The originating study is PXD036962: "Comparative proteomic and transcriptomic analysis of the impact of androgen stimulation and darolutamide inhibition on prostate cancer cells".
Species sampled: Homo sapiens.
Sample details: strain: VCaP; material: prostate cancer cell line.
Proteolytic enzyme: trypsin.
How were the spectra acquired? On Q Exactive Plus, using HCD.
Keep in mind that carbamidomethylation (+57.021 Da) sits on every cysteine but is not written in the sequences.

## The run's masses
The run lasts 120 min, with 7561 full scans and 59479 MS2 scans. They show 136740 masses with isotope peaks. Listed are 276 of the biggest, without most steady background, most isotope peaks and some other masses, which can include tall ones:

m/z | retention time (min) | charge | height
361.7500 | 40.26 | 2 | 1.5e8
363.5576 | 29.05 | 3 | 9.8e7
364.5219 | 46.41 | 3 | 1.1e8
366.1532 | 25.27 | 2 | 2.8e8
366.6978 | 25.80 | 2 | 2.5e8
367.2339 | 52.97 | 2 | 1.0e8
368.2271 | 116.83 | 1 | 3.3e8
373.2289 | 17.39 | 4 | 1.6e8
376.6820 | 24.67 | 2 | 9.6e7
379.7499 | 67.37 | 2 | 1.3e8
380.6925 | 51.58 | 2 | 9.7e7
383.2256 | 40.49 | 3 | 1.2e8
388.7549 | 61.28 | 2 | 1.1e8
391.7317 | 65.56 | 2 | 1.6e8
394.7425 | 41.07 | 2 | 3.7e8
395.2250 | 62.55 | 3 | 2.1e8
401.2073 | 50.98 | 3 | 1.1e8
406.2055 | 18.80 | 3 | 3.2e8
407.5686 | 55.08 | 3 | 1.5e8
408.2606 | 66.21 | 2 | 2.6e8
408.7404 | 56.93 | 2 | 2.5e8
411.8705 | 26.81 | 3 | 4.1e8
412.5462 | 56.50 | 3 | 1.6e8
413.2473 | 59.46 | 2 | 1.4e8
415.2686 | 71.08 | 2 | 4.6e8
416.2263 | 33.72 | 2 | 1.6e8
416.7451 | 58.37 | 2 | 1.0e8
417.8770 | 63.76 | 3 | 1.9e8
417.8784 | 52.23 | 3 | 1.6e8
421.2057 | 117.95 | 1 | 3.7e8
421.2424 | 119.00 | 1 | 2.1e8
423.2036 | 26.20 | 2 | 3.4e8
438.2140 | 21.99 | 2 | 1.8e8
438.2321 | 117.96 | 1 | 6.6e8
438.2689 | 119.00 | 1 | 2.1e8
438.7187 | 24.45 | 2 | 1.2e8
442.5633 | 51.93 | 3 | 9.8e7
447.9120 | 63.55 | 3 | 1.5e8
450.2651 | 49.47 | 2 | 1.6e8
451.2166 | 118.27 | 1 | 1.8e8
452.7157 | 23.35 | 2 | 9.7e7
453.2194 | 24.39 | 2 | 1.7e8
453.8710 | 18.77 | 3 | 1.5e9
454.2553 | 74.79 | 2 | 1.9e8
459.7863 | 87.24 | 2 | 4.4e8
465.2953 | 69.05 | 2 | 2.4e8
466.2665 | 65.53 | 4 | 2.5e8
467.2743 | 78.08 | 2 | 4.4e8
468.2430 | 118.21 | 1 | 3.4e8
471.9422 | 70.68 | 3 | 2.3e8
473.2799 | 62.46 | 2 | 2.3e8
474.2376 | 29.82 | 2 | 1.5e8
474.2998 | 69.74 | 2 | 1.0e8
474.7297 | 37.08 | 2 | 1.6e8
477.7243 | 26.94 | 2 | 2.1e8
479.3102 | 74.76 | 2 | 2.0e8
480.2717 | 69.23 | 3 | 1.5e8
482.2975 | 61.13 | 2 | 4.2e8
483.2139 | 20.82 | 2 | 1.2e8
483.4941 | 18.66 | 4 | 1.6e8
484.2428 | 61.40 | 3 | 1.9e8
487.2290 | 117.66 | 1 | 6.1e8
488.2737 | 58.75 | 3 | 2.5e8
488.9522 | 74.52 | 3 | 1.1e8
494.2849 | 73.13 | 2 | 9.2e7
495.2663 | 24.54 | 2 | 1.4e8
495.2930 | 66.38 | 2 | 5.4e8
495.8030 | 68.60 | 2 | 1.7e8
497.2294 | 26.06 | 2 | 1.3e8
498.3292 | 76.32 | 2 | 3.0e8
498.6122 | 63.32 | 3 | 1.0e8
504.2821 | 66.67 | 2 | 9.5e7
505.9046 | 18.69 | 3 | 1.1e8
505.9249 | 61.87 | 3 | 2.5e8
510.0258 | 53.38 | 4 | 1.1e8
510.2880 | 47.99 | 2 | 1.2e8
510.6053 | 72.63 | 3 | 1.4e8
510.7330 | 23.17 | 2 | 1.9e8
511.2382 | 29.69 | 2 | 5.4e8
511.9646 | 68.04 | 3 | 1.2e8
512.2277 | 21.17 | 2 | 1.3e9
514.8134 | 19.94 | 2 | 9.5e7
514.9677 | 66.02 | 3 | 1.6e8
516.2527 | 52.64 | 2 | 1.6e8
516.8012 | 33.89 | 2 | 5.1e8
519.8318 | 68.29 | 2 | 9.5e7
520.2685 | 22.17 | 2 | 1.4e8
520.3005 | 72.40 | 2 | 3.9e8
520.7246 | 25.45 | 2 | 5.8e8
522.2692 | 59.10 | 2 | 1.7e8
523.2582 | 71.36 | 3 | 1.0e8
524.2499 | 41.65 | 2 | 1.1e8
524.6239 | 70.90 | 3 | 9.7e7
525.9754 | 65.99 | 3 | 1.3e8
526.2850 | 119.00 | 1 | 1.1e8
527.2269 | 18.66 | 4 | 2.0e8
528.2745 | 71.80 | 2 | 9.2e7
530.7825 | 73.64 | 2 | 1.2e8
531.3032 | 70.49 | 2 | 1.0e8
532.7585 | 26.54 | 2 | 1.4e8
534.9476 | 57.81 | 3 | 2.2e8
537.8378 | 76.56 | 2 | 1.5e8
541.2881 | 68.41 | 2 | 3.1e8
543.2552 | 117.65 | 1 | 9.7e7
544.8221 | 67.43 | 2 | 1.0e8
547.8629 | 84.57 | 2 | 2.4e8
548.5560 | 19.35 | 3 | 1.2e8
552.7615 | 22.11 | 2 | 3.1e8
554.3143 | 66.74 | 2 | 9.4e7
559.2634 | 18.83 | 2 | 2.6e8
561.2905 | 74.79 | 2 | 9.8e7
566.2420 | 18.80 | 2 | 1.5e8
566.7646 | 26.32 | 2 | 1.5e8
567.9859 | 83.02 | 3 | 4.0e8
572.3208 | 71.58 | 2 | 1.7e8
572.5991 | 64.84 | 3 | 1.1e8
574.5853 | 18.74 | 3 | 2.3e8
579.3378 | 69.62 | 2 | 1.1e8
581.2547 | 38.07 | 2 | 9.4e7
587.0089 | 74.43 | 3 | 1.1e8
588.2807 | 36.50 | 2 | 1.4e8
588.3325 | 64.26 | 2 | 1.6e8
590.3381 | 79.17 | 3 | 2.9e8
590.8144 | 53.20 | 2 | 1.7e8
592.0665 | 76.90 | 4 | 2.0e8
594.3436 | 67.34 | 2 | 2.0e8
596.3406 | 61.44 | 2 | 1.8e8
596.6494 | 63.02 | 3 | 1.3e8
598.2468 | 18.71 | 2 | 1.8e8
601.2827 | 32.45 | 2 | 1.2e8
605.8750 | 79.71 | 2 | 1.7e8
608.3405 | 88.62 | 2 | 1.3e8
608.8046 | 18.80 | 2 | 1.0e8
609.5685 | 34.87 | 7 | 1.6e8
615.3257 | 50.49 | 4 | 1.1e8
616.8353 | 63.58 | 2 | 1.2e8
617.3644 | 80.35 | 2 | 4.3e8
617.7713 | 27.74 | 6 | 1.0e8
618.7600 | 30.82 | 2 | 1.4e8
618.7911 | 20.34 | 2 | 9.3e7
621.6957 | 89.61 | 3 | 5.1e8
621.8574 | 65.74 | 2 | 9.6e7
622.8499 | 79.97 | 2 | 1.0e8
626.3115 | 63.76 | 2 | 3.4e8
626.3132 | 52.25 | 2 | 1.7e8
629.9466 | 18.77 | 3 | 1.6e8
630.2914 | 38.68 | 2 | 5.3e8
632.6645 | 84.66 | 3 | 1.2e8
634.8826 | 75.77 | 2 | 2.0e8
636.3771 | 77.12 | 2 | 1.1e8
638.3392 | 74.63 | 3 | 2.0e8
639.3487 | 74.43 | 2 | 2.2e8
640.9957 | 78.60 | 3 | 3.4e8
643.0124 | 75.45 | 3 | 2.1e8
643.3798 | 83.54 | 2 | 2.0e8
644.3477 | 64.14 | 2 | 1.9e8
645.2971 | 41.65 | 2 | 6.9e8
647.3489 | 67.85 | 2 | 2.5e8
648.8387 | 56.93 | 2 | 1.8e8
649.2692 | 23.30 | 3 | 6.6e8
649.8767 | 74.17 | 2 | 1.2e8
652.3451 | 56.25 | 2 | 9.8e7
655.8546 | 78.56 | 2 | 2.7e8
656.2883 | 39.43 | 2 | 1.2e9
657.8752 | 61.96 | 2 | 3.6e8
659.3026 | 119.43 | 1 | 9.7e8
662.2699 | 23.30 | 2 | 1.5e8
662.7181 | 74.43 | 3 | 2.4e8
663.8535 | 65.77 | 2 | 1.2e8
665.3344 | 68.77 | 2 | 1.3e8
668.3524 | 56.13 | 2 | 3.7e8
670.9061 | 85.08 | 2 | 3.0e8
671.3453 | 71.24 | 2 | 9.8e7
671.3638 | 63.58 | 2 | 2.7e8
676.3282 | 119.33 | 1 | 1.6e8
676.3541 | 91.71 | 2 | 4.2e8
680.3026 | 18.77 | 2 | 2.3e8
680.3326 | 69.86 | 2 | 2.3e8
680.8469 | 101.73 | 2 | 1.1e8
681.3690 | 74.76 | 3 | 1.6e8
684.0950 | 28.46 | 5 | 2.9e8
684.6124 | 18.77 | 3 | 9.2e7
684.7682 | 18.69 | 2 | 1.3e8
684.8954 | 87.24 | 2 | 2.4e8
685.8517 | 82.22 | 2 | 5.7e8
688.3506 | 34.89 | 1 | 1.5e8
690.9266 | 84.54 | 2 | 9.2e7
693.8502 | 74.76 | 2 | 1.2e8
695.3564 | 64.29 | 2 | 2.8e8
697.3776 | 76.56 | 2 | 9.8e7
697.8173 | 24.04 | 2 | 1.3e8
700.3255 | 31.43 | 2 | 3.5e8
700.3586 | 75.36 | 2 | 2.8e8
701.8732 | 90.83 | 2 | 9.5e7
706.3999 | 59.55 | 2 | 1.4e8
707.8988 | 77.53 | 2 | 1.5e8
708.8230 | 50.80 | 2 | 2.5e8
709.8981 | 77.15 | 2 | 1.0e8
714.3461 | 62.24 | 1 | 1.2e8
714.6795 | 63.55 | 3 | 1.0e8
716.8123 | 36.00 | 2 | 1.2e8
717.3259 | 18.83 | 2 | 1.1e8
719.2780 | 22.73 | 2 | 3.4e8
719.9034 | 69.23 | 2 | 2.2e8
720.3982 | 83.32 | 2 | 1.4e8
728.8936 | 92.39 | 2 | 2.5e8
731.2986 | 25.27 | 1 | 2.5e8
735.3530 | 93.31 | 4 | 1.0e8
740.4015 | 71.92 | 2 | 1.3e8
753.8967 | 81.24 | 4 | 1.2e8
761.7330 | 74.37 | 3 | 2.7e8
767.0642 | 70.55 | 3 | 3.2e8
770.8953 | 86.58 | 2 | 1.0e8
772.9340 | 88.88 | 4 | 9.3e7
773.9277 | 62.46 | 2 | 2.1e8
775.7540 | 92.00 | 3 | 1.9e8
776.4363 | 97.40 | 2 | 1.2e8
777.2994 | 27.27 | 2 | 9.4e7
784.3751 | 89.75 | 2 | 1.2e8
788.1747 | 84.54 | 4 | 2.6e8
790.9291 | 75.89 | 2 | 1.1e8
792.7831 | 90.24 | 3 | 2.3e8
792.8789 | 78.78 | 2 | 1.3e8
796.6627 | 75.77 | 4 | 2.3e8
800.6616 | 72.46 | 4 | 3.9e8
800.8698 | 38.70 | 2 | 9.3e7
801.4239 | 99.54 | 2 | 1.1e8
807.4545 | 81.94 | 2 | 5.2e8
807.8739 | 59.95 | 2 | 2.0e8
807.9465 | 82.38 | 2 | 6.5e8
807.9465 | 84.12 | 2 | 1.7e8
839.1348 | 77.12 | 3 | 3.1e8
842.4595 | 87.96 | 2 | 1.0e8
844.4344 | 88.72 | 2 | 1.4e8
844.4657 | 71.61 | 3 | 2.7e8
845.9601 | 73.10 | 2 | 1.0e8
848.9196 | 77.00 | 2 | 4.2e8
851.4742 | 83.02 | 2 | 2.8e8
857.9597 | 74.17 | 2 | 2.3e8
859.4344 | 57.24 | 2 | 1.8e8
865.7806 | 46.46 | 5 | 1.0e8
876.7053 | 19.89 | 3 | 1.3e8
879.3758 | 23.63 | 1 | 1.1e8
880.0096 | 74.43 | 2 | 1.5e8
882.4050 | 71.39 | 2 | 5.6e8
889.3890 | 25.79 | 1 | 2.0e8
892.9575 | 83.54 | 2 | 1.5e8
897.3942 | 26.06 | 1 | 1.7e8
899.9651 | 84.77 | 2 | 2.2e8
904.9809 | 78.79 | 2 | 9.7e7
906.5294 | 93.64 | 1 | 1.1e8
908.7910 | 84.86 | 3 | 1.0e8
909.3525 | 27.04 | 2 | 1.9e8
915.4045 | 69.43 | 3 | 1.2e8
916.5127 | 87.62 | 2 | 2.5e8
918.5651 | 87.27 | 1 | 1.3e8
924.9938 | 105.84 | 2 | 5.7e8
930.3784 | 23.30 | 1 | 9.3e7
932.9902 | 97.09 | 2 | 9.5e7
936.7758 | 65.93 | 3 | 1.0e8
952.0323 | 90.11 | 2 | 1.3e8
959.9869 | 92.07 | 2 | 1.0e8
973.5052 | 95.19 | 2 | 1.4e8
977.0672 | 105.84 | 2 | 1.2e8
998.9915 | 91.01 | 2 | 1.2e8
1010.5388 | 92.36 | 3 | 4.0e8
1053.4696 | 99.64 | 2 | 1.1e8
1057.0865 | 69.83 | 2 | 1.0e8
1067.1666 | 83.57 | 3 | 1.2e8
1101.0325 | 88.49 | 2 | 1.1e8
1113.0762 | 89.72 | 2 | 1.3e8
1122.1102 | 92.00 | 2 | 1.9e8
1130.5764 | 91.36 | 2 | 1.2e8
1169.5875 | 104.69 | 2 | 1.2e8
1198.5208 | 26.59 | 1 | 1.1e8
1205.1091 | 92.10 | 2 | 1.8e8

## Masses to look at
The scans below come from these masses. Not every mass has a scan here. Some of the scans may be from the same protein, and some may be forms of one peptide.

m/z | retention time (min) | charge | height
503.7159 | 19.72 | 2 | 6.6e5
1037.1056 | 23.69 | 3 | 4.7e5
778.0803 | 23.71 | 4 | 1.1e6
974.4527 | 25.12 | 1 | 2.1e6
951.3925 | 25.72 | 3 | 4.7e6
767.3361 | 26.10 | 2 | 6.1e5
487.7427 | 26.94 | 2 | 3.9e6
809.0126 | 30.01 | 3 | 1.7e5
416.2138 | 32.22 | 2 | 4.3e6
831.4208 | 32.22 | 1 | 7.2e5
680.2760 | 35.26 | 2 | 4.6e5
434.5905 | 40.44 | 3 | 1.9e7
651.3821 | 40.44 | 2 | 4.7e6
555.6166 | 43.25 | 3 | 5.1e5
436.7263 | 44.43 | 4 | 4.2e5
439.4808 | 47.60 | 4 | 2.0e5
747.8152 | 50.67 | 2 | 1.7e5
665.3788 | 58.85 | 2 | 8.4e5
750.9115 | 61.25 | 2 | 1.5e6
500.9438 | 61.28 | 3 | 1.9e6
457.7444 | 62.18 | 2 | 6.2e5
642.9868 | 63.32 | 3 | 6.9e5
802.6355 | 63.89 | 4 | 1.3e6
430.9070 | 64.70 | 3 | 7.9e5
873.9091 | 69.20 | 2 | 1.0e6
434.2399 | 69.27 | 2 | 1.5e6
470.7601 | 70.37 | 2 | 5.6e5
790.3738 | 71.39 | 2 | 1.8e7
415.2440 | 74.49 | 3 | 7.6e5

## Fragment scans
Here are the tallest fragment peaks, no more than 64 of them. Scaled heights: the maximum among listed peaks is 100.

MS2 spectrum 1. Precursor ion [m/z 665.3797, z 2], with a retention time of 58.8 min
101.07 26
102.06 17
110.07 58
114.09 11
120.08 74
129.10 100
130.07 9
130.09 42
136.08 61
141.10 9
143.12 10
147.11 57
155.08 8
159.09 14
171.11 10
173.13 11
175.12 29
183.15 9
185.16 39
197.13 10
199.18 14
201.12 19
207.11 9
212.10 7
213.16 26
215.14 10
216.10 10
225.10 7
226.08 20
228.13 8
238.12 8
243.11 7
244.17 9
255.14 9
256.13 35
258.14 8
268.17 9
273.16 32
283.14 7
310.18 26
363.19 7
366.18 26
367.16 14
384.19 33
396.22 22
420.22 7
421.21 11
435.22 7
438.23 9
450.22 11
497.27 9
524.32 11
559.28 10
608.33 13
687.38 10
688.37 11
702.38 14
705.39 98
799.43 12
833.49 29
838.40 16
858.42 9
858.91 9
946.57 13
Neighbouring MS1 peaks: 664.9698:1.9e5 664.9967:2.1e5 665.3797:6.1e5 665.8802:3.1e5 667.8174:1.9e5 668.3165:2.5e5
Top hit: (+27.99)-LNQLKPGLQYK, very likely, 85%; anything else, long shot, 15%
Explained peaks: Imm-Q 101.07, a1+ 114.09, y1-H2O+ 129.10, y1-NH3+ 130.09, Imm-Y 136.08, y1+ 147.11, a2+ 228.13, b2-H2O+ 238.12, b2+ 256.13, internal-PGL 268.17, y2+ 310.18, b3-H2O+ 366.18, b3-NH3+ 367.16, b3+ 384.19, internal-PGLQ 396.22, y3-H2O+ 420.22, y3-NH3+ 421.21, y3+ 438.23, b4+ 497.27, internal-PGLQY 559.28, y5+ 608.33, y6-NH3+ 688.37, y6+ 705.39, y7+ 833.49, y8+ 946.57

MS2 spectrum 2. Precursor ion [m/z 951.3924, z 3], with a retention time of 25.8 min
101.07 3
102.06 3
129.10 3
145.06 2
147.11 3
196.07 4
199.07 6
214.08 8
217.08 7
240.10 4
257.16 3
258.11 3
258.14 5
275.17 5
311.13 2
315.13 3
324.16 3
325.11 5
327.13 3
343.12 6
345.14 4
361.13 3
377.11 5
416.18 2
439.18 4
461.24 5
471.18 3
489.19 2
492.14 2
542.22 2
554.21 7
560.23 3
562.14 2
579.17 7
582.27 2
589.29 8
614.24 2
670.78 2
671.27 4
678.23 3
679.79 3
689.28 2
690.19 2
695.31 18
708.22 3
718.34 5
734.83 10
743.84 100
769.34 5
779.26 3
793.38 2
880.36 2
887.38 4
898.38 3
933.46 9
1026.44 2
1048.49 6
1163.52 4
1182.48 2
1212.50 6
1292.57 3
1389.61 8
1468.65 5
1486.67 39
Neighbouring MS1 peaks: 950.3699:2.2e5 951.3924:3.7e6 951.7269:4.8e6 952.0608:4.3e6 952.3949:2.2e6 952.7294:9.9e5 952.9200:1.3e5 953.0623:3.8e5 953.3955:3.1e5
Top hit: GSSEQAESDNM(+15.99)DVPPEDDSKEGAGEQK, near certain, 99%
Explained peaks: Imm-Q 101.07, Imm-E 102.06, y1-H2O+ 129.10, b2+ 145.06, y1+ 147.11, internal-SE-H2O 199.07, b3-H2O+ 214.08, internal-SE 217.08, internal-EQ-H2O 240.10, y2-H2O+ 257.16, internal-EQ 258.11, y2-NH3+ 258.14, y2+ 275.17, internal-GEQ 315.13, internal-PPE 324.16, internal-SEQ-H2O 327.13, b4-H2O+ 343.12, internal-SEQ 345.14, b4+ 361.13, internal-DNM(+15.99) 377.11, internal-SEQA 416.18, internal-PPED 439.18, y4+ 461.24, b5-H2O+ 471.18, b5+ 489.19, internal-DNM(+15.99)D 492.14, b6-H2O+ 542.22, internal-PPEDD 554.21, b6+ 560.23, y11++ 582.27, y6+ 589.29, b7+ 689.28, y13++ 695.31, y7+ 718.34, y14-H2O++ 734.83, y14++ 743.84, y15++ 793.38, y9+ 933.46, y10+ 1048.49, y11+ 1163.52, y22++ 1182.48, y12+ 1292.57, y13+ 1389.61, y14-H2O+ 1468.65, y14+ 1486.67

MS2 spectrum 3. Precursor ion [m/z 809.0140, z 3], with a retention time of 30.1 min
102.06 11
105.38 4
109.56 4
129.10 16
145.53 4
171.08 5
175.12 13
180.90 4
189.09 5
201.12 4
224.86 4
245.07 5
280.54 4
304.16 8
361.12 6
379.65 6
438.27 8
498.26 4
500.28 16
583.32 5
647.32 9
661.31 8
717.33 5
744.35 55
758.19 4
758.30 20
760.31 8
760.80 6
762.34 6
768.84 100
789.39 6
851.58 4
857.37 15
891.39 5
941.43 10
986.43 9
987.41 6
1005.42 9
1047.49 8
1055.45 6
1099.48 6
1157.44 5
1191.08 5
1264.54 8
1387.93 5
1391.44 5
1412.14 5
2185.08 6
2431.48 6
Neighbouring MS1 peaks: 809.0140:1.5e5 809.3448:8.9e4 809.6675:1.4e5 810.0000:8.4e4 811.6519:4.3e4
Top hit: DRNENEVESTSSANEDM(+15.99)PVER as its M+1 isotope, near certain, 99%
Explained peaks: Imm-E 102.06, y1+ 175.12, y2+ 304.16, b6++ 379.65, y4+ 500.28, y5-CH4SO+ 583.32, y5+ 647.32, b6+ 758.30, y6+ 762.34, b7+ 857.37, y7+ 891.39, y8-CH4SO+ 941.43, b8+ 986.43, y8-H2O+ 987.41, y8+ 1005.42, b9-H2O+ 1055.45, b10-NH3+ 1157.44

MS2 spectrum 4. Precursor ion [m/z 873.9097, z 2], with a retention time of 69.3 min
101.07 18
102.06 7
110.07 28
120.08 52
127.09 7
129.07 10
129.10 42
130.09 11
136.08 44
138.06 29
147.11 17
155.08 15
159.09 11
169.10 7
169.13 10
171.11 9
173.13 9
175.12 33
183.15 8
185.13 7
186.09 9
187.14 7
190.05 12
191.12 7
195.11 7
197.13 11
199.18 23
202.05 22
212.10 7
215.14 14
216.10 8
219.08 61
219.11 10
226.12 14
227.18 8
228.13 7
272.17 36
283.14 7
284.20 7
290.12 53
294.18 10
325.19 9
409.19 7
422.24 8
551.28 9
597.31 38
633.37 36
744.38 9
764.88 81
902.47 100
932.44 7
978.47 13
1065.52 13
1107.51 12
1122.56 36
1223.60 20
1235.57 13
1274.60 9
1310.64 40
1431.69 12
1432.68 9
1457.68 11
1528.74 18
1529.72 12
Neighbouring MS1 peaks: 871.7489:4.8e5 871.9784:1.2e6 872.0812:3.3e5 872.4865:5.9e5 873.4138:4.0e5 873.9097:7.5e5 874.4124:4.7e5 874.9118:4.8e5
Top hit: AM(+15.99)AFSTGYPGDFTIPR, near certain, 99%
Explained peaks: Imm-F 120.08, Imm-Y 136.08, b2-CH4SO+ 155.08, y1+ 175.12, internal-TI-CO 187.14, internal-AF-CO 191.12, internal-TI-H2O 197.13, internal-TI 215.14, b2+ 219.08, internal-AF 219.11, b3-CH4SO+ 226.12, y2+ 272.17, b3+ 290.12, y5+ 633.37, y14++ 764.88, y8+ 902.47, y10+ 1122.56, y11+ 1223.60, y12+ 1310.64, y14+ 1528.74

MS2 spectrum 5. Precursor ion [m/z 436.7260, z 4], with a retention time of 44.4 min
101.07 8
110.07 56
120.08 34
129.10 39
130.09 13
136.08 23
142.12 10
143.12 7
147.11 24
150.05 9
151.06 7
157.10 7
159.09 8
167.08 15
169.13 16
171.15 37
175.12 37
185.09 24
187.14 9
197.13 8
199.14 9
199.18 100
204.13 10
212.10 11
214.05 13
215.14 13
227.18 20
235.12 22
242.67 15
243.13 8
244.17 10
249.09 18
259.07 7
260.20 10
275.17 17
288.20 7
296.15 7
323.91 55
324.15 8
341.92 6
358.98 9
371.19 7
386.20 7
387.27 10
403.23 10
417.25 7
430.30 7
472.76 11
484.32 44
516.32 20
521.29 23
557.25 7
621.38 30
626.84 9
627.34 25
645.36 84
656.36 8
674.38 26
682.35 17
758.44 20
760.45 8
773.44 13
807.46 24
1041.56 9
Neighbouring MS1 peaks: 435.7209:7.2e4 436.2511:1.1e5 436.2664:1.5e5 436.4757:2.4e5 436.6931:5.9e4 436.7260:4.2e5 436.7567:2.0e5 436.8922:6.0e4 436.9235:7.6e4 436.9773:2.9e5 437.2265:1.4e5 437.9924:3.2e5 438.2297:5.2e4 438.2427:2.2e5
Top hit: ITM(+15.99)EPNPHWHPVLR as its M+1 isotope, near certain, 99%
Explained peaks: Imm-H 110.07, Imm-W 159.09, y1+ 175.12, a2+ 187.14, b2-H2O+ 197.13, b2+ 215.14, y4++ 242.67, y2+ 288.20, y3+ 387.27, y7++ 472.76, y4+ 484.32, y8++ 521.29, y5+ 621.38, y10++ 626.84, y10++ 13C 627.34, y11-H2O++ 682.35, y6+ 807.46, y8+ 1041.56

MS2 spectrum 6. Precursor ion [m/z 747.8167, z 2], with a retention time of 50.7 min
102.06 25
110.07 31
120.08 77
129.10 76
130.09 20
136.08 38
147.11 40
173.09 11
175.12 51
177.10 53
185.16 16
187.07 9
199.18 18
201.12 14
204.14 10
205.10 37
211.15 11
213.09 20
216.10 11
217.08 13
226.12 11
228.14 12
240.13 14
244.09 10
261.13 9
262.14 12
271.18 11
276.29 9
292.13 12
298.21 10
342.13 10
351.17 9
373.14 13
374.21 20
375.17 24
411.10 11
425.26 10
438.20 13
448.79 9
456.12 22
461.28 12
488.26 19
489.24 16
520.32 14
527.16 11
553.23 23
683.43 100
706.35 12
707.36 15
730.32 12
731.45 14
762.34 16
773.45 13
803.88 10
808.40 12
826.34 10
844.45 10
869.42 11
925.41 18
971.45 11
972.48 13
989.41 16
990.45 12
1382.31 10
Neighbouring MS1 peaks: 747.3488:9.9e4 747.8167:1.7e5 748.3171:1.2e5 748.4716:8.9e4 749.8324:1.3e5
Top hit: GFETAYCIDSM(+15.99)GK, near certain, 99%
Explained peaks: Imm-E 102.06, Imm-F 120.08, y1-H2O+ 129.10, y1-NH3+ 130.09, Imm-Y 136.08, y1+ 147.11, a2+ 177.10, y2+ 204.14, b2+ 205.10, y3+ 351.17, y4+ 438.20, y5+ 553.23, y7-CH4SO+ 762.34, y7+ 826.34, y8-CH4SO+ 925.41, y8+ 989.41

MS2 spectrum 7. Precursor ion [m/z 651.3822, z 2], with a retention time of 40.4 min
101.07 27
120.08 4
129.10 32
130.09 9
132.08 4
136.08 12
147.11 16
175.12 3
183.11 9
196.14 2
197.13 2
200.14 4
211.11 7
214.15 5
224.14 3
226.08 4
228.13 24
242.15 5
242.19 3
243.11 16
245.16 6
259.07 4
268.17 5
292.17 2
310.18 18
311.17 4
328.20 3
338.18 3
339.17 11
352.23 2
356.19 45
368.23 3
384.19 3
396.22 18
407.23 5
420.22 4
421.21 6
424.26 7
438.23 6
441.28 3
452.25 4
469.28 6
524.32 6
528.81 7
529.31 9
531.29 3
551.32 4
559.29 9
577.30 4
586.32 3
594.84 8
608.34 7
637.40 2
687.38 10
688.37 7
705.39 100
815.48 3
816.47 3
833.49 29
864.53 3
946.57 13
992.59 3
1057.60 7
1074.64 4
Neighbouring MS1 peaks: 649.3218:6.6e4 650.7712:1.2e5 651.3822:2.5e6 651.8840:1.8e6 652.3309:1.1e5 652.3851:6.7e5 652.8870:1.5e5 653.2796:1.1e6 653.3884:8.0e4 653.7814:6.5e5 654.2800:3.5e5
Compared with scan 1, this peptide measures about 27.99 Da lighter. Shared peaks include scan 1's y1+, y2+, y3+, y5+, y6+, y7+ and y8+. Shifted by that mass: scan 1's b2+ to 228.13, b3+ to 356.19, b4+ to 469.28.
Top hit: LNQLKPGLQYK, near certain, 99%
Explained peaks: Imm-Q 101.07, y1-H2O+ 129.10, y1-NH3+ 130.09, Imm-Y 136.08, y1+ 147.11, a2+ 200.14, b2-NH3+ 211.11, internal-QL-CO 214.15, b2+ 228.13, internal-QL 242.15, internal-LK 242.19, internal-NQ 243.11, internal-PGL 268.17, y2-H2O+ 292.17, y2+ 310.18, a3+ 328.20, b3-H2O+ 338.18, b3-NH3+ 339.17, b3+ 356.19, internal-PGLQ 396.22, y3-H2O+ 420.22, y3-NH3+ 421.21, b8-NH3++ 424.26, y3+ 438.23, a4+ 441.28, b4-NH3+ 452.25, b4+ 469.28, y9-NH3++ 529.31, y4+ 551.32, internal-PGLQY 559.29, y10-NH3++ 586.32, y10++ 594.84, y5+ 608.34, y6+ 705.39, y7+ 833.49, b8+ 864.53, y8+ 946.57, b9+ 992.59, y9-NH3+ 1057.60, y9+ 1074.64

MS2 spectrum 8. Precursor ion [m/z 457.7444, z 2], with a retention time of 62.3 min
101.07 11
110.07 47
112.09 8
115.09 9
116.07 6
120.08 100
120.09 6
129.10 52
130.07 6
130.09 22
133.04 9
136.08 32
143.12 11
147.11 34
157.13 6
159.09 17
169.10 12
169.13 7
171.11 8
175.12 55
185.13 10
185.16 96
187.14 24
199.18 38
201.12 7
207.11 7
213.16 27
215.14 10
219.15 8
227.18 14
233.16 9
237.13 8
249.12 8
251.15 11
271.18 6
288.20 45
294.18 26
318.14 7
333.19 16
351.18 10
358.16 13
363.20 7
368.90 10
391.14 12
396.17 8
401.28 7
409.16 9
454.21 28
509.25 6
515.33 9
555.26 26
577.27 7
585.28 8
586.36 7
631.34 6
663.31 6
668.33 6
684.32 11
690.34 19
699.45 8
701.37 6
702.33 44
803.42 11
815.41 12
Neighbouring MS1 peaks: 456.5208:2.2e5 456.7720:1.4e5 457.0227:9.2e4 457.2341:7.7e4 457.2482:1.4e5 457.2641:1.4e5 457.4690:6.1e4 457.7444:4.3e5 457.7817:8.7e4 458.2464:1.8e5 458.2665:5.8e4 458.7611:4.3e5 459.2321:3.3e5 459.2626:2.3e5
Top hit: VLFTCFK, near certain, 99%
Explained peaks: Imm-F 120.08, y1-H2O+ 129.10, y1-NH3+ 130.09, Imm-C(cam) 133.04, y1+ 147.11, a2+ 185.16, b2+ 213.16, y2+ 294.18, internal-FTC-H2O 391.14, internal-FTC 409.16, y3+ 454.21, y4+ 555.26, y5-H2O+ 684.32, y5+ 702.33, y6+ 815.41

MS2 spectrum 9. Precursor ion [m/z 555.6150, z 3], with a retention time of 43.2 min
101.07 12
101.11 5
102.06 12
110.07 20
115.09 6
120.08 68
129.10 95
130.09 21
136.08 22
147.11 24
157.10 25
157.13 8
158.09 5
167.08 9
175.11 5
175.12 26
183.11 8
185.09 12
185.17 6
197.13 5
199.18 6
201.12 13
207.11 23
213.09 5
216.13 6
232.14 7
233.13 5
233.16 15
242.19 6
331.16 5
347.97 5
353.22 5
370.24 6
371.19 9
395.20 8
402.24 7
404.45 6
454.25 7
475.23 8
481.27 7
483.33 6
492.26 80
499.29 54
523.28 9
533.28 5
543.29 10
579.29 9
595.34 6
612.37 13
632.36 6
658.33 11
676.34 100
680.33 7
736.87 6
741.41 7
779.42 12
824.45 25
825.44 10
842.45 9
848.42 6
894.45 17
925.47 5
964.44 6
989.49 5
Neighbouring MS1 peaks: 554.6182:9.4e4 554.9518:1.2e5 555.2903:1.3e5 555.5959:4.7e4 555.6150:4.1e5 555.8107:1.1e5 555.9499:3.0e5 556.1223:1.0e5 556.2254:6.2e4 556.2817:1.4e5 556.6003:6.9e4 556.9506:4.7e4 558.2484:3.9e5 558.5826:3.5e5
Top hit: KLQLEETM(+15.99)PSPYGR, near certain, 99%
Explained peaks: Imm-Q 101.07, a1+ 101.11, Imm-E 102.06, Imm-Y 136.08, internal-PS-CO 157.10, y1-NH3+ 158.09, internal-PS-H2O 167.08, y1+ 175.12, internal-PS 185.09, y2+ 232.14, b4-H2O++ 233.16, b2+ 242.19, b3-NH3+ 353.22, b3+ 370.24, internal-QLE 371.19, y3+ 395.20, y4-NH3+ 475.23, b4+ 483.33, y4+ 492.26, y5+ 579.29, b5-NH3+ 595.34, b5+ 612.37, y6-H2O+ 658.33, y6+ 676.34, b6+ 741.41, b7-H2O+ 824.45, b7-NH3+ 825.44, b8+ 989.49

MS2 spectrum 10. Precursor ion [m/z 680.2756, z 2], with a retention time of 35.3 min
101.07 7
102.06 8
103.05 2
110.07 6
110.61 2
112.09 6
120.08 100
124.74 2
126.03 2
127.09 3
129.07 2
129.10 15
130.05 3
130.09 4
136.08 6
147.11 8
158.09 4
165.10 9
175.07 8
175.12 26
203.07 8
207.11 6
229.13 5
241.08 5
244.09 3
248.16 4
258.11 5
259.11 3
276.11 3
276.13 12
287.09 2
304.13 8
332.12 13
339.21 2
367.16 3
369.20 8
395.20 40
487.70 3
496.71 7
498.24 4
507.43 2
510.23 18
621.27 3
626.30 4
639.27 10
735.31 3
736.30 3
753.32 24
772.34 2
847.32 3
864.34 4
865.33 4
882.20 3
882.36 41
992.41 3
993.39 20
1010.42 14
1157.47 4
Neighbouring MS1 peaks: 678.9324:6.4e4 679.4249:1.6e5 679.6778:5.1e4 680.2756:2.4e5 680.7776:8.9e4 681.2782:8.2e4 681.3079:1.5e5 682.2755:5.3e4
Top hit: DSFQENEDGYR, near certain, 99%
Explained peaks: Imm-Q 101.07, Imm-E 102.06, Imm-R-NH3 112.09, Imm-F 120.08, Imm-Y 136.08, y1-NH3+ 158.09, a2+ 175.07, y1+ 175.12, b2+ 203.07, internal-EN 244.09, internal-QE 258.11, internal-FQ 276.13, b3-H2O+ 332.12, y3+ 395.20, y8-H2O++ 496.71, y4+ 510.23, y5-H2O+ 621.27, y5+ 639.27, y6-NH3+ 736.30, y6+ 753.32, y7-H2O+ 864.34, y7-NH3+ 865.33, y7+ 882.36, y8-H2O+ 992.41, y8-NH3+ 993.39, y8+ 1010.42

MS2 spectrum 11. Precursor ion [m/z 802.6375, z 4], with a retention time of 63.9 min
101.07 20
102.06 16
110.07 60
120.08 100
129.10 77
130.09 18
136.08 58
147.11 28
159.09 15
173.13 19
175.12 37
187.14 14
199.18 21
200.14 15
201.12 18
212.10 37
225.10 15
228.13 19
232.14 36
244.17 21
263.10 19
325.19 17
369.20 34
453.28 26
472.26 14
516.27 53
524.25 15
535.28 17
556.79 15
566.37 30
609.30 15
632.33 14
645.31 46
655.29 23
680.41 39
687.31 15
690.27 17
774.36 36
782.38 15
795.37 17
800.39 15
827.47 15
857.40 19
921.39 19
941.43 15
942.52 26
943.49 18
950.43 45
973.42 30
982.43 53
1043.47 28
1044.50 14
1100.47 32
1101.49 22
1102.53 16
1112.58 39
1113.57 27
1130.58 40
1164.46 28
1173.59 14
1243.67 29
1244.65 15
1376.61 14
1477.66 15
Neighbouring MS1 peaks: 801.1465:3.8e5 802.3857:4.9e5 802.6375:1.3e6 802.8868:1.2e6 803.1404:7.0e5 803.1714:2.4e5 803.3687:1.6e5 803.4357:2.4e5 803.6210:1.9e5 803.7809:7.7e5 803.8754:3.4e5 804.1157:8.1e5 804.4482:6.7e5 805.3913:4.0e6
Top hit: KPNIINFDTSLPTSHTYLGADM(+15.99)EEFHGR as its M+1 isotope, near certain, 99%
Explained peaks: Imm-E 102.06, Imm-H 110.07, Imm-F 120.08, Imm-Y 136.08, internal-SL-CO 173.13, y1+ 175.12, internal-NI-CO 200.14, internal-SL 201.12, internal-PN 212.10, internal-SH 225.10, internal-NI 228.13, y2+ 232.14, internal-FD 263.10, internal-PNI 325.19, y3+ 369.20, b4+ 453.28, y4+ 516.27, internal-PTSHT 524.25, b10-H2O++ 556.79, b5+ 566.37, y5+ 645.31, y17+++ 655.29, b6+ 680.41, internal-PTSHTY 687.31, y6+ 774.36, b7+ 827.47, y7+ 921.39, b8+ 942.52, y17-CH4SO++ 950.43, y17-H2O++ 973.42, y17++ 982.43, y10-CH4SO+ 1100.47, b10-H2O+ 1112.58, b10-NH3+ 1113.57, b10+ 1130.58, y10+ 1164.46, b11+ 1243.67

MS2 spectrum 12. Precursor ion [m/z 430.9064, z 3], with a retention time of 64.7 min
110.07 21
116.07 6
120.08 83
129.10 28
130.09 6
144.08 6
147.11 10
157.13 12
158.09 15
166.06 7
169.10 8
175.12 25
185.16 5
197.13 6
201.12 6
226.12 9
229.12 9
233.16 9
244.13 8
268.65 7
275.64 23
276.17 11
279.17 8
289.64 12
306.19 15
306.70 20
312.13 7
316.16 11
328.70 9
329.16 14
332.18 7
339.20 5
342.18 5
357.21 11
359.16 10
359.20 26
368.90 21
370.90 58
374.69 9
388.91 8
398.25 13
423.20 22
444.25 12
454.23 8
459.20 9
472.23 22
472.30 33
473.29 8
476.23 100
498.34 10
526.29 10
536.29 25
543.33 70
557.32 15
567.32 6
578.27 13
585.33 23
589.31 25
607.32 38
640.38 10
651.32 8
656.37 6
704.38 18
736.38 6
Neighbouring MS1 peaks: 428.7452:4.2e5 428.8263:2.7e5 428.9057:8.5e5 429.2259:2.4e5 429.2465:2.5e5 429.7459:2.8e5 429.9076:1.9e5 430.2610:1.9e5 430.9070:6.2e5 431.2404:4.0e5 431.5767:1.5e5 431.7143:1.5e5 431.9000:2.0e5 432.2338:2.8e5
Top hit: LDKDIVALM(+15.99)TR, near certain, 99%
Explained peaks: y1-NH3+ 158.09, y1+ 175.12, a2+ 201.12, b2+ 229.12, y4++ 268.65, y2+ 276.17, b3-H2O+ 339.20, b3+ 357.21, internal-DKD 359.16, y3-CH4SO+ 359.20, y3+ 423.20, b4-H2O+ 454.23, y4+ 536.29, y5-CH4SO+ 543.33, b5-H2O+ 567.32, b5+ 585.33, y10++ 589.31, y5+ 607.32

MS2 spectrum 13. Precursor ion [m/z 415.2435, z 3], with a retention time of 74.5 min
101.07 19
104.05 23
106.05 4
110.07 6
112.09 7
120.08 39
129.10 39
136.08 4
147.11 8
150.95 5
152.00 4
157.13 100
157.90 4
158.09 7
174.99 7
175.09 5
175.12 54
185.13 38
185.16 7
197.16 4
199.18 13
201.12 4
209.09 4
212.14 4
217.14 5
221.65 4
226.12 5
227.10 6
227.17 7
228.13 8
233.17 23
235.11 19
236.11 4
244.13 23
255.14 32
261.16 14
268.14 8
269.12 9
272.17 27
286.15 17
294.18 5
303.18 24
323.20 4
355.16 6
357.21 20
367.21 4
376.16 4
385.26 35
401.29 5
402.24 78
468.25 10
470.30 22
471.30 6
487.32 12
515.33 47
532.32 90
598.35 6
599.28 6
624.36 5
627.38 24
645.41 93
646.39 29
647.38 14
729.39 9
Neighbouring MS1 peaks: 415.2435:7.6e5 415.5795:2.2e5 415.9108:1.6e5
Top hit: KDLIQMLVQR, near certain, 99%
Explained peaks: Imm-Q 101.07, Imm-M 104.05, Imm-R-NH3 112.09, y1-NH3+ 158.09, y1+ 175.12, b2-H2O+ 226.12, b2-NH3+ 227.10, b2+ 244.13, y2-NH3+ 286.15, y2+ 303.18, b3+ 357.21, y3+ 402.24, b4+ 470.30, y4+ 515.33, b5+ 598.35, b6+ 729.39

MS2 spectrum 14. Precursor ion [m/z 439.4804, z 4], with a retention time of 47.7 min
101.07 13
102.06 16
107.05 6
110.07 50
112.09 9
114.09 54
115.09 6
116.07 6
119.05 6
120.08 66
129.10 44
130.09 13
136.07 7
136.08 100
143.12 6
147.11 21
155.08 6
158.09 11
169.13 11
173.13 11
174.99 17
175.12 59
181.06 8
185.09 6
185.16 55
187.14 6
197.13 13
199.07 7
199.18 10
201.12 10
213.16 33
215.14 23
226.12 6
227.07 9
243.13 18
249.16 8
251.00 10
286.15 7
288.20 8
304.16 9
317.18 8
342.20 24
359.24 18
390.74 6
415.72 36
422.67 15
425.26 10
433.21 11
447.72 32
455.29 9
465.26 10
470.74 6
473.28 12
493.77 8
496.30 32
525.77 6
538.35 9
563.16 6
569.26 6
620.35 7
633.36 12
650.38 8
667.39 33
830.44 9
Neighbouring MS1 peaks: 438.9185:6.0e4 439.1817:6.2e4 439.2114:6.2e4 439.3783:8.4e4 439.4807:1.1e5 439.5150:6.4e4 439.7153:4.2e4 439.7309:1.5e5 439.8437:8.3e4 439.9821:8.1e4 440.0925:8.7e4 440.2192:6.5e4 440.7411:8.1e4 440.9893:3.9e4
Top hit: VLELYSGVGGM(+15.99)HHALR, near certain, 99%
Explained peaks: Imm-E 102.06, Imm-H 110.07, Imm-R-NH3 112.09, Imm-Y 136.08, y1-NH3+ 158.09, y1+ 175.12, a2+ 185.16, b2+ 213.16, internal-LE-CO 215.14, internal-LE 243.13, y2+ 288.20, y5++ 317.18, b3+ 342.20, y3+ 359.24, y8-CH4SO++ 415.72, y8++ 447.72, b4+ 455.29, y10-CH4SO++ 493.77, y4+ 496.30, y10++ 525.77, y5+ 633.36, y8-CH4SO+ 830.44

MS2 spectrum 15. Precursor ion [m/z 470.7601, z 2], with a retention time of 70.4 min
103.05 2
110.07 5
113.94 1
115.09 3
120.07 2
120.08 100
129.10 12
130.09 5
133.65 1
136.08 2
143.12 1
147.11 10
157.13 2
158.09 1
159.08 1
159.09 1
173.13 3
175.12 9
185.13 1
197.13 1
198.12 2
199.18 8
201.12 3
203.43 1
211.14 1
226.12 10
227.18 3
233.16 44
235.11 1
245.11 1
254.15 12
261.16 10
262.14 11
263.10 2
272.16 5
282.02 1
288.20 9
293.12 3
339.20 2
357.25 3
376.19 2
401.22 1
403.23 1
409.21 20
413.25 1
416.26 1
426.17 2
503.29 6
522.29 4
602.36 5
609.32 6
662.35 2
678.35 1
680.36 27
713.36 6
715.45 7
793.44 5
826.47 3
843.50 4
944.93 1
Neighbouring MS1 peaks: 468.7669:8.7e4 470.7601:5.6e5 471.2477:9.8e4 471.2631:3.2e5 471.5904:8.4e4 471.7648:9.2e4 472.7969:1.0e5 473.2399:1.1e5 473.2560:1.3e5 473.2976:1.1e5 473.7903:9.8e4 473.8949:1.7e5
Top hit: FLASIFDK, near certain, 99%
Explained peaks: Imm-F 120.08, y1-H2O+ 129.10, y1-NH3+ 130.09, y1+ 147.11, internal-LA-CO 157.13, internal-AS 159.08, internal-SI-CO 173.13, internal-LA 185.13, internal-SI 201.12, a2+ 233.16, internal-FD-CO 235.11, y2-NH3+ 245.11, internal-LAS-H2O 254.15, b2+ 261.16, y2+ 262.14, internal-FD 263.10, internal-LAS 272.16, internal-IFD 376.19, b4-H2O+ 401.22, y3+ 409.21, y4+ 522.29, y5+ 609.32, y6-H2O+ 662.35, y6+ 680.36, y7+ 793.44

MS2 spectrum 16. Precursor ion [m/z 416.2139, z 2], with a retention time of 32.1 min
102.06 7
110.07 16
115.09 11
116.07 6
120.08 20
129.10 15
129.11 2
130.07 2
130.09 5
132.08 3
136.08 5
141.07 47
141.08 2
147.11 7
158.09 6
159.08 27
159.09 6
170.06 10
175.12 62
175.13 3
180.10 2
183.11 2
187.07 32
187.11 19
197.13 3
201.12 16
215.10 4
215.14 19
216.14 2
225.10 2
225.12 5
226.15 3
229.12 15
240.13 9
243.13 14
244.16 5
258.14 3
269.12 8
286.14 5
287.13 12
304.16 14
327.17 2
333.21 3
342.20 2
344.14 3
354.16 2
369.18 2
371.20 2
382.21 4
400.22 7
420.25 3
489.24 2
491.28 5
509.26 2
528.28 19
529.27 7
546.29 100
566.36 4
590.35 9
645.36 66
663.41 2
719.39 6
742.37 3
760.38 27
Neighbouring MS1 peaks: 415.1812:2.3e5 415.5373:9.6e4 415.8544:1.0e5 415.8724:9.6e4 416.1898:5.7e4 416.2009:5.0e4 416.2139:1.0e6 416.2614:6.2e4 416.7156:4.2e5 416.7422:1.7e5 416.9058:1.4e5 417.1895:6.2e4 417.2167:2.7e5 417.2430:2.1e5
Top hit: ADVELER, near certain, 99%
Explained peaks: Imm-E 102.06, Imm-R 129.11, y1-NH3+ 158.09, a2+ 159.08, y1+ 175.12, b2+ 187.07, internal-DV-CO 187.11, internal-VE-CO 201.12, internal-DV 215.10, internal-EL-CO 215.14, internal-EL-H2O 225.12, internal-VE 229.12, internal-EL 243.13, a3+ 258.14, b3+ 286.14, y2-NH3+ 287.13, y2+ 304.16, internal-VEL 342.20, internal-DVE 344.14, y3-NH3+ 400.22, y4-H2O+ 528.28, y4+ 546.29, y5+ 645.36, y6+ 760.38

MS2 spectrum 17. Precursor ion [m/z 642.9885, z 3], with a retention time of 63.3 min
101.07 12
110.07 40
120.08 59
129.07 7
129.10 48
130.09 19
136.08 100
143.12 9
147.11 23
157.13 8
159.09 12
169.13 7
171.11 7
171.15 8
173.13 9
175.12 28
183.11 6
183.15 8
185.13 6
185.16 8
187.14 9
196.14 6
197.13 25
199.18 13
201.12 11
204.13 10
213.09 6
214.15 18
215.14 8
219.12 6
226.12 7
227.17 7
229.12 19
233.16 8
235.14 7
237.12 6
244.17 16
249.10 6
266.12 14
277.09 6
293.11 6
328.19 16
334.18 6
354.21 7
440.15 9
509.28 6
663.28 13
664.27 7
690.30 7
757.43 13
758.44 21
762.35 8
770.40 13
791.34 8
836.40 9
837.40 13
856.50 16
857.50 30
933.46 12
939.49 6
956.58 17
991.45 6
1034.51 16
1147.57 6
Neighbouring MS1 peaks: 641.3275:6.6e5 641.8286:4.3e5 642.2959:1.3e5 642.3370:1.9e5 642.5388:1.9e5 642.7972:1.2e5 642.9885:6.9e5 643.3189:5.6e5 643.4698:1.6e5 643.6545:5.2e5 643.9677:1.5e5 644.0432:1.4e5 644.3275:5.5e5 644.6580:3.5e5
Top hit: QLYEM(+15.99)VLTYNFHQPK, near certain, 99%
Explained peaks: a1+ 101.07, Imm-H 110.07, Imm-F 120.08, y1-H2O+ 129.10, y1-NH3+ 130.09, Imm-Y 136.08, y1+ 147.11, internal-LT-CO 187.14, internal-LT-H2O 197.13, a2+ 214.15, internal-LT 215.14, internal-QP 226.12, y2+ 244.17, internal-HQ 266.12, internal-EM(+15.99) 277.09, internal-YE 293.11, y3-H2O+ 354.21, internal-YEM(+15.99) 440.15, y4+ 509.28, b5-H2O+ 663.28, b5-NH3+ 664.27, b6-H2O+ 762.35, y6+ 770.40, y7+ 933.46, y8+ 1034.51, y9+ 1147.57

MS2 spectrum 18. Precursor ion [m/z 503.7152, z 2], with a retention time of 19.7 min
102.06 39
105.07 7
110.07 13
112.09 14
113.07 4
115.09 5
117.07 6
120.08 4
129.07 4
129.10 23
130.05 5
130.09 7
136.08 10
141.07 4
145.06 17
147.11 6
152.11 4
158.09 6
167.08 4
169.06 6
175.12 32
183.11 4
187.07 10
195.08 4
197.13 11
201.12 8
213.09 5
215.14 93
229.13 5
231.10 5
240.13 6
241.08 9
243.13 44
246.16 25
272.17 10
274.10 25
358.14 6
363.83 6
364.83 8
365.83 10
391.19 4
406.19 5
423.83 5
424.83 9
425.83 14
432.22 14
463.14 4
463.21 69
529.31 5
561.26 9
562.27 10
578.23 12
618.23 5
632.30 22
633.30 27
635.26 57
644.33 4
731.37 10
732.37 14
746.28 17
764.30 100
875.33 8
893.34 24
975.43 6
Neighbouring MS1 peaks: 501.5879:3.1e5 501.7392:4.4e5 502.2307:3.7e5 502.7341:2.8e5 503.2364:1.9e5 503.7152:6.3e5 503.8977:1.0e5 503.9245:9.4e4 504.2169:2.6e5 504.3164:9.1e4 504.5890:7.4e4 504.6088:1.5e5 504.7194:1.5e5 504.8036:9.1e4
Top hit: LEEGDGCAR, near certain, 99%
Explained peaks: Imm-E 102.06, Imm-R-NH3 112.09, y1-NH3+ 158.09, internal-EG-H2O 169.06, y1+ 175.12, internal-EG 187.07, a2+ 215.14, y2-NH3+ 229.13, b2+ 243.13, y2+ 246.16, y3+ 406.19, y4+ 463.21, y5+ 578.23, y6-NH3+ 618.23, y6+ 635.26, y7-H2O+ 746.28, y7+ 764.30, y8-H2O+ 875.33, y8+ 893.34

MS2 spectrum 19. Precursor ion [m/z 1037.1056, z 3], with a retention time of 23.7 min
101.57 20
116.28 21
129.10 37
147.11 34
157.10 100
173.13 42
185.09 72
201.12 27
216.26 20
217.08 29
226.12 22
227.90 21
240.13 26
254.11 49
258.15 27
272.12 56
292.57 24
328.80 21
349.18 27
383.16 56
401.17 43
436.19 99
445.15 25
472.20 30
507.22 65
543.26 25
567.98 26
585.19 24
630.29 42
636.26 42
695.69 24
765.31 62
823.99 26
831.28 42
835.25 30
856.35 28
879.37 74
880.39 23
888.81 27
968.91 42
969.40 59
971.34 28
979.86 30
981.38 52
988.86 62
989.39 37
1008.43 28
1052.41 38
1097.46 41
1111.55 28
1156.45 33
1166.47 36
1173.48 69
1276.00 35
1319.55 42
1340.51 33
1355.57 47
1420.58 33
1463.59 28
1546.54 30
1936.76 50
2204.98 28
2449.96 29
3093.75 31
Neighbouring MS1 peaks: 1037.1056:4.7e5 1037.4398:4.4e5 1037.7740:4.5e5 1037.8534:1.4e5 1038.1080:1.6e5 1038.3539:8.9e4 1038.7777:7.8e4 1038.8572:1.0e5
Top hit: SPSEAADEEKEPQKNESSNASEEEACEK, near certain, 99%
Explained peaks: y1-H2O+ 129.10, y1+ 147.11, a2+ 157.10, b2+ 185.09, internal-SE 217.08, internal-PQ 226.12, y4++ 254.11, y2-H2O+ 258.15, b3+ 272.12, y6++ 383.16, b4+ 401.17, y3+ 436.19, internal-ADEE 445.15, b5+ 472.20, y4+ 507.22, y5+ 636.26, y6+ 765.31, y15++ 856.35, y17++ 968.91, y17++ 13C 969.40, y8+ 981.38, y9+ 1052.41, b11-NH3+ 1156.45, y10+ 1166.47, b11+ 1173.48, y23++ 1319.55, y12+ 1340.51

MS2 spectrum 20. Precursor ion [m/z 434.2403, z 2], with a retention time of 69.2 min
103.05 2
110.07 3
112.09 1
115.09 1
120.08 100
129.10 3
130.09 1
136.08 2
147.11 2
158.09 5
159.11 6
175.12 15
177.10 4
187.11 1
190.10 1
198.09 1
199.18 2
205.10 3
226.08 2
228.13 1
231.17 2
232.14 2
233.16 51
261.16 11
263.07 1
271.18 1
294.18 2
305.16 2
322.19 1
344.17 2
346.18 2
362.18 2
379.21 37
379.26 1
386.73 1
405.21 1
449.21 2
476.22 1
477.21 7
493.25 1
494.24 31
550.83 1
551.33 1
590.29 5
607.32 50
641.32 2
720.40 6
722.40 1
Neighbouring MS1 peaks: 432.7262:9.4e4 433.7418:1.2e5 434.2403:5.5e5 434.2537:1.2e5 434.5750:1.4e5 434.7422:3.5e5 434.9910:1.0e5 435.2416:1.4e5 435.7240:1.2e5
Top hit: FLLN(+0.98)GFR, near certain, 99%
Explained peaks: Imm-R-NH3 112.09, Imm-F 120.08, y1-NH3+ 158.09, y1+ 175.12, internal-GF-CO 177.10, internal-GF 205.10, a2+ 233.16, b2+ 261.16, y2-NH3+ 305.16, y2+ 322.19, y3-NH3+ 362.18, y3+ 379.21, y4-H2O+ 476.22, y4-NH3+ 477.21, y4+ 494.24, y5-NH3+ 590.29, y5+ 607.32, y6+ 720.40

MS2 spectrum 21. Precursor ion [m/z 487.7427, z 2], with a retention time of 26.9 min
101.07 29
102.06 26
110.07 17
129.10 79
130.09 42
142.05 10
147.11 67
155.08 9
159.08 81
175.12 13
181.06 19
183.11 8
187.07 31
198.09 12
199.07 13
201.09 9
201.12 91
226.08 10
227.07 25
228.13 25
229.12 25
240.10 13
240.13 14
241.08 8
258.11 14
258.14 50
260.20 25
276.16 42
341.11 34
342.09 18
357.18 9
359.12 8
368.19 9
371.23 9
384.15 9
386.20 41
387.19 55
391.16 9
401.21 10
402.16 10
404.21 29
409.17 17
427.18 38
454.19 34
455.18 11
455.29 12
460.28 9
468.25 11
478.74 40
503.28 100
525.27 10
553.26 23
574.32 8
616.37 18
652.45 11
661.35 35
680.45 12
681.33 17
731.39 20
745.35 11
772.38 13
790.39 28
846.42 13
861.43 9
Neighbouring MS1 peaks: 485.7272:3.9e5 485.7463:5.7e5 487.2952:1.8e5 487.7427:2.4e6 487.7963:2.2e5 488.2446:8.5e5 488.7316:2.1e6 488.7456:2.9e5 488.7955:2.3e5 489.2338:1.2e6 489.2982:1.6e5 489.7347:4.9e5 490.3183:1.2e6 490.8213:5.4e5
Top hit: QDDIVQEK, near certain, 99%
Explained peaks: a1+ 101.07, Imm-E 102.06, y1-H2O+ 129.10, y1-NH3+ 130.09, y1+ 147.11, internal-DI-CO 201.12, b2-H2O+ 226.08, b2-NH3+ 227.07, internal-VQ 228.13, internal-DI 229.12, internal-QE-H2O 240.10, internal-QE 258.11, y2-H2O+ 258.14, y2+ 276.16, b3-H2O+ 341.11, b3-NH3+ 342.09, internal-VQE 357.18, b3+ 359.12, y3-H2O+ 386.20, y3-NH3+ 387.19, y3+ 404.21, b4-H2O+ 454.19, b4-NH3+ 455.18, precursor-H2O++ 478.74, y4+ 503.28, b5-H2O+ 553.26, y5+ 616.37, y6+ 731.39, y7+ 846.42

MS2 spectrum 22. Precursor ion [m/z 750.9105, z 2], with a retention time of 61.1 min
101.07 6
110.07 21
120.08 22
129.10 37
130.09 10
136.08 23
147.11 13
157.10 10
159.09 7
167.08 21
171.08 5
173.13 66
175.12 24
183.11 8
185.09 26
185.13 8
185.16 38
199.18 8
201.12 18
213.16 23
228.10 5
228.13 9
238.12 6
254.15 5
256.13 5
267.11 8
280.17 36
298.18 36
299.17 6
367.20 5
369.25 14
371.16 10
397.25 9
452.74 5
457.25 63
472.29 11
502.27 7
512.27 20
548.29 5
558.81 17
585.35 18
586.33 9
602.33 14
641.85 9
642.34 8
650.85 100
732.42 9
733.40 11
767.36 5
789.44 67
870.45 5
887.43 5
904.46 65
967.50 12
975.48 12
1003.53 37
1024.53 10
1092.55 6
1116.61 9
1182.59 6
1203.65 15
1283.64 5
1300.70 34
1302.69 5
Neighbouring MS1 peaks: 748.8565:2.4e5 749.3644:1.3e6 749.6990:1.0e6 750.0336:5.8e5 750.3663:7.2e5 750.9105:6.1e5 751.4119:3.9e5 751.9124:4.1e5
Top hit: SIPSLVDGFKPGQR, near certain, 99%
Explained peaks: Imm-Q 101.07, Imm-F 120.08, internal-PS-CO 157.10, internal-PS-H2O 167.08, a2+ 173.13, y1+ 175.12, b2-H2O+ 183.11, internal-PS 185.09, internal-LV-CO 185.16, b2+ 201.12, internal-LV 213.16, b3-H2O+ 280.17, b3+ 298.18, b4-H2O+ 367.20, internal-PSLV 397.25, y8++ 452.74, y4+ 457.25, y9++ 502.27, internal-PSLVD 512.27, y10++ 558.81, y5+ 585.35, y11++ 602.33, y12-H2O++ 641.85, y12-NH3++ 642.34, y12++ 650.85, y6+ 732.42, y7+ 789.44, y8+ 904.46, y9+ 1003.53, y10+ 1116.61, y11+ 1203.65, y12+ 1300.70

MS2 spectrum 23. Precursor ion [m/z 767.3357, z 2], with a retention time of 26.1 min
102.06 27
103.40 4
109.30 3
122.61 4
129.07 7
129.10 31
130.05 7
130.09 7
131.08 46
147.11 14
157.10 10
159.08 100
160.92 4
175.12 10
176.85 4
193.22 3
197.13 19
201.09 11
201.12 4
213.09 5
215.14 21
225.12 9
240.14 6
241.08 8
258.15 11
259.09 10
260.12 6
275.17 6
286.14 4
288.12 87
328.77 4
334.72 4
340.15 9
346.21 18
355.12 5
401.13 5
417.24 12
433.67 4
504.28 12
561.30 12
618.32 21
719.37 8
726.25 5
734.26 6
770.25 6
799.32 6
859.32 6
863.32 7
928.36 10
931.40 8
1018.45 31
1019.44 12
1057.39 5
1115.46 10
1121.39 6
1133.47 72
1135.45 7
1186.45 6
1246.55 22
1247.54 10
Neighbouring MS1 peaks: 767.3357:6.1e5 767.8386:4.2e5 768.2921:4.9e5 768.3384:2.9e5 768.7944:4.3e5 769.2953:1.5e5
Top hit: SAEIDSD(-18.01)DTGGSAAQK, toss-up, 45%; SAEIDSDD(-18.01)TGGSAAQK, toss-up, 45%; anything else, long shot, 10%
The doubt is over which residue is modified.
Explained peaks under the best match: Imm-E 102.06, y1-H2O+ 129.10, y1-NH3+ 130.09, a2+ 131.08, y1+ 147.11, b2+ 159.08, internal-AE 201.09, y2-NH3+ 258.15, a3+ 260.12, y2+ 275.17, b3+ 288.12, y3+ 346.21, internal-SD(-18.01)DT 401.13, y4+ 417.24, y5+ 504.28, y6+ 561.30, y7+ 618.32, y8+ 719.37, y10+ 931.40, y11+ 1018.45, y12-H2O+ 1115.46, y12+ 1133.47, y13+ 1246.55

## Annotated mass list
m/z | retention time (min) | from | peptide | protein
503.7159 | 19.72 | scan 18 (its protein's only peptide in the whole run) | LEEGDGCAR | ADD1 (or a close relative) (rests on one peptide)
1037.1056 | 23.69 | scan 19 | SPSEAADEEKEPQKNESSNASEEEACEK | a variant or close relative of RANBP3
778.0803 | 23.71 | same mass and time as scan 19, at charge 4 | SPSEAADEEKEPQKNESSNASEEEACEK | a variant or close relative of RANBP3
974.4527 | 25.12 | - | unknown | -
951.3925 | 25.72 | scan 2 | GSSEQAESDNM(+15.99)DVPPEDDSKEGAGEQK | ILF3
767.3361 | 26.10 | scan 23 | SAEIDSD(-18.01)DTGGSAAQK (site uncertain) | KIF5B
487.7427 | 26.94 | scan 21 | QDDIVQEK | OTUD7B
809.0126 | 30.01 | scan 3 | DRNENEVESTSSANEDM(+15.99)PVER as its M+1 isotope | RXRA
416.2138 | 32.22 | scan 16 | ADVELER | RICTOR
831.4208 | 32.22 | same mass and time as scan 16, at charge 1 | ADVELER | RICTOR
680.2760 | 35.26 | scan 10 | DSFQENEDGYR | TUT7
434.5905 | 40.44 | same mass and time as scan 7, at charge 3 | LNQLKPGLQYK | ILF3
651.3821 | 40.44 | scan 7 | LNQLKPGLQYK | ILF3
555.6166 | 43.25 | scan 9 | KLQLEETM(+15.99)PSPYGR | TOP2B
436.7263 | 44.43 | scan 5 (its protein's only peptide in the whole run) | ITM(+15.99)EPNPHWHPVLR as its M+1 isotope | ALKBH3 (rests on one peptide)
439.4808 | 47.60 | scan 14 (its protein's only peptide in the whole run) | VLELYSGVGGM(+15.99)HHALR | TRDMT1 (rests on one peptide)
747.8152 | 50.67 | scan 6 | GFETAYCIDSM(+15.99)GK | GALNT7
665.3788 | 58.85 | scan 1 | (+27.99)-LNQLKPGLQYK | ILF3
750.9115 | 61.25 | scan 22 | SIPSLVDGFKPGQR | TOP2B
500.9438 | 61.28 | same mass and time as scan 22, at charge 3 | SIPSLVDGFKPGQR | TOP2B
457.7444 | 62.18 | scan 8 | VLFTCFK | TOP2B (or a close relative)
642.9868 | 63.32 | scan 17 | QLYEM(+15.99)VLTYNFHQPK | TPP2
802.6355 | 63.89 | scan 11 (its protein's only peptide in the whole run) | KPNIINFDTSLPTSHTYLGADM(+15.99)EEFHGR as its M+1 isotope | CRBN (rests on one peptide)
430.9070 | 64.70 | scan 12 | LDKDIVALM(+15.99)TR | TOP2B
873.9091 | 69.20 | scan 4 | AM(+15.99)AFSTGYPGDFTIPR | OTUD7B
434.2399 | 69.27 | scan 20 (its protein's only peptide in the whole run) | FLLN(+0.98)GFR | RAF1 (rests on one peptide)
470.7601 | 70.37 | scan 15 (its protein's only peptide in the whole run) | FLASIFDK | UBE2Q2 (rests on one peptide)
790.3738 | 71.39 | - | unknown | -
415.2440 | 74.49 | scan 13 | KDLIQMLVQR | TOP2B

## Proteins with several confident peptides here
- Scans 1, 2 and 7: 2 peptides of Interleukin enhancer-binding factor 3 (ILF3, Q12906). These scans cover residues 55-81 and 409-419 of its 894 residues.
- Scans 4 and 21: 2 peptides of OTU domain-containing protein 7B (OTUD7B, Q6GQQ9). These scans cover residues 86-93 and 685-700 of its 843 residues.
- Scans 8, 9, 12, 13 and 22: 5 peptides of DNA topoisomerase 2-beta (TOP2B, Q02880). These scans cover residues 252-262, 735-748, 750-756, 1092-1101 and 1227-1240 of its 1626 residues. 1 of the peptides could also come from a close relative.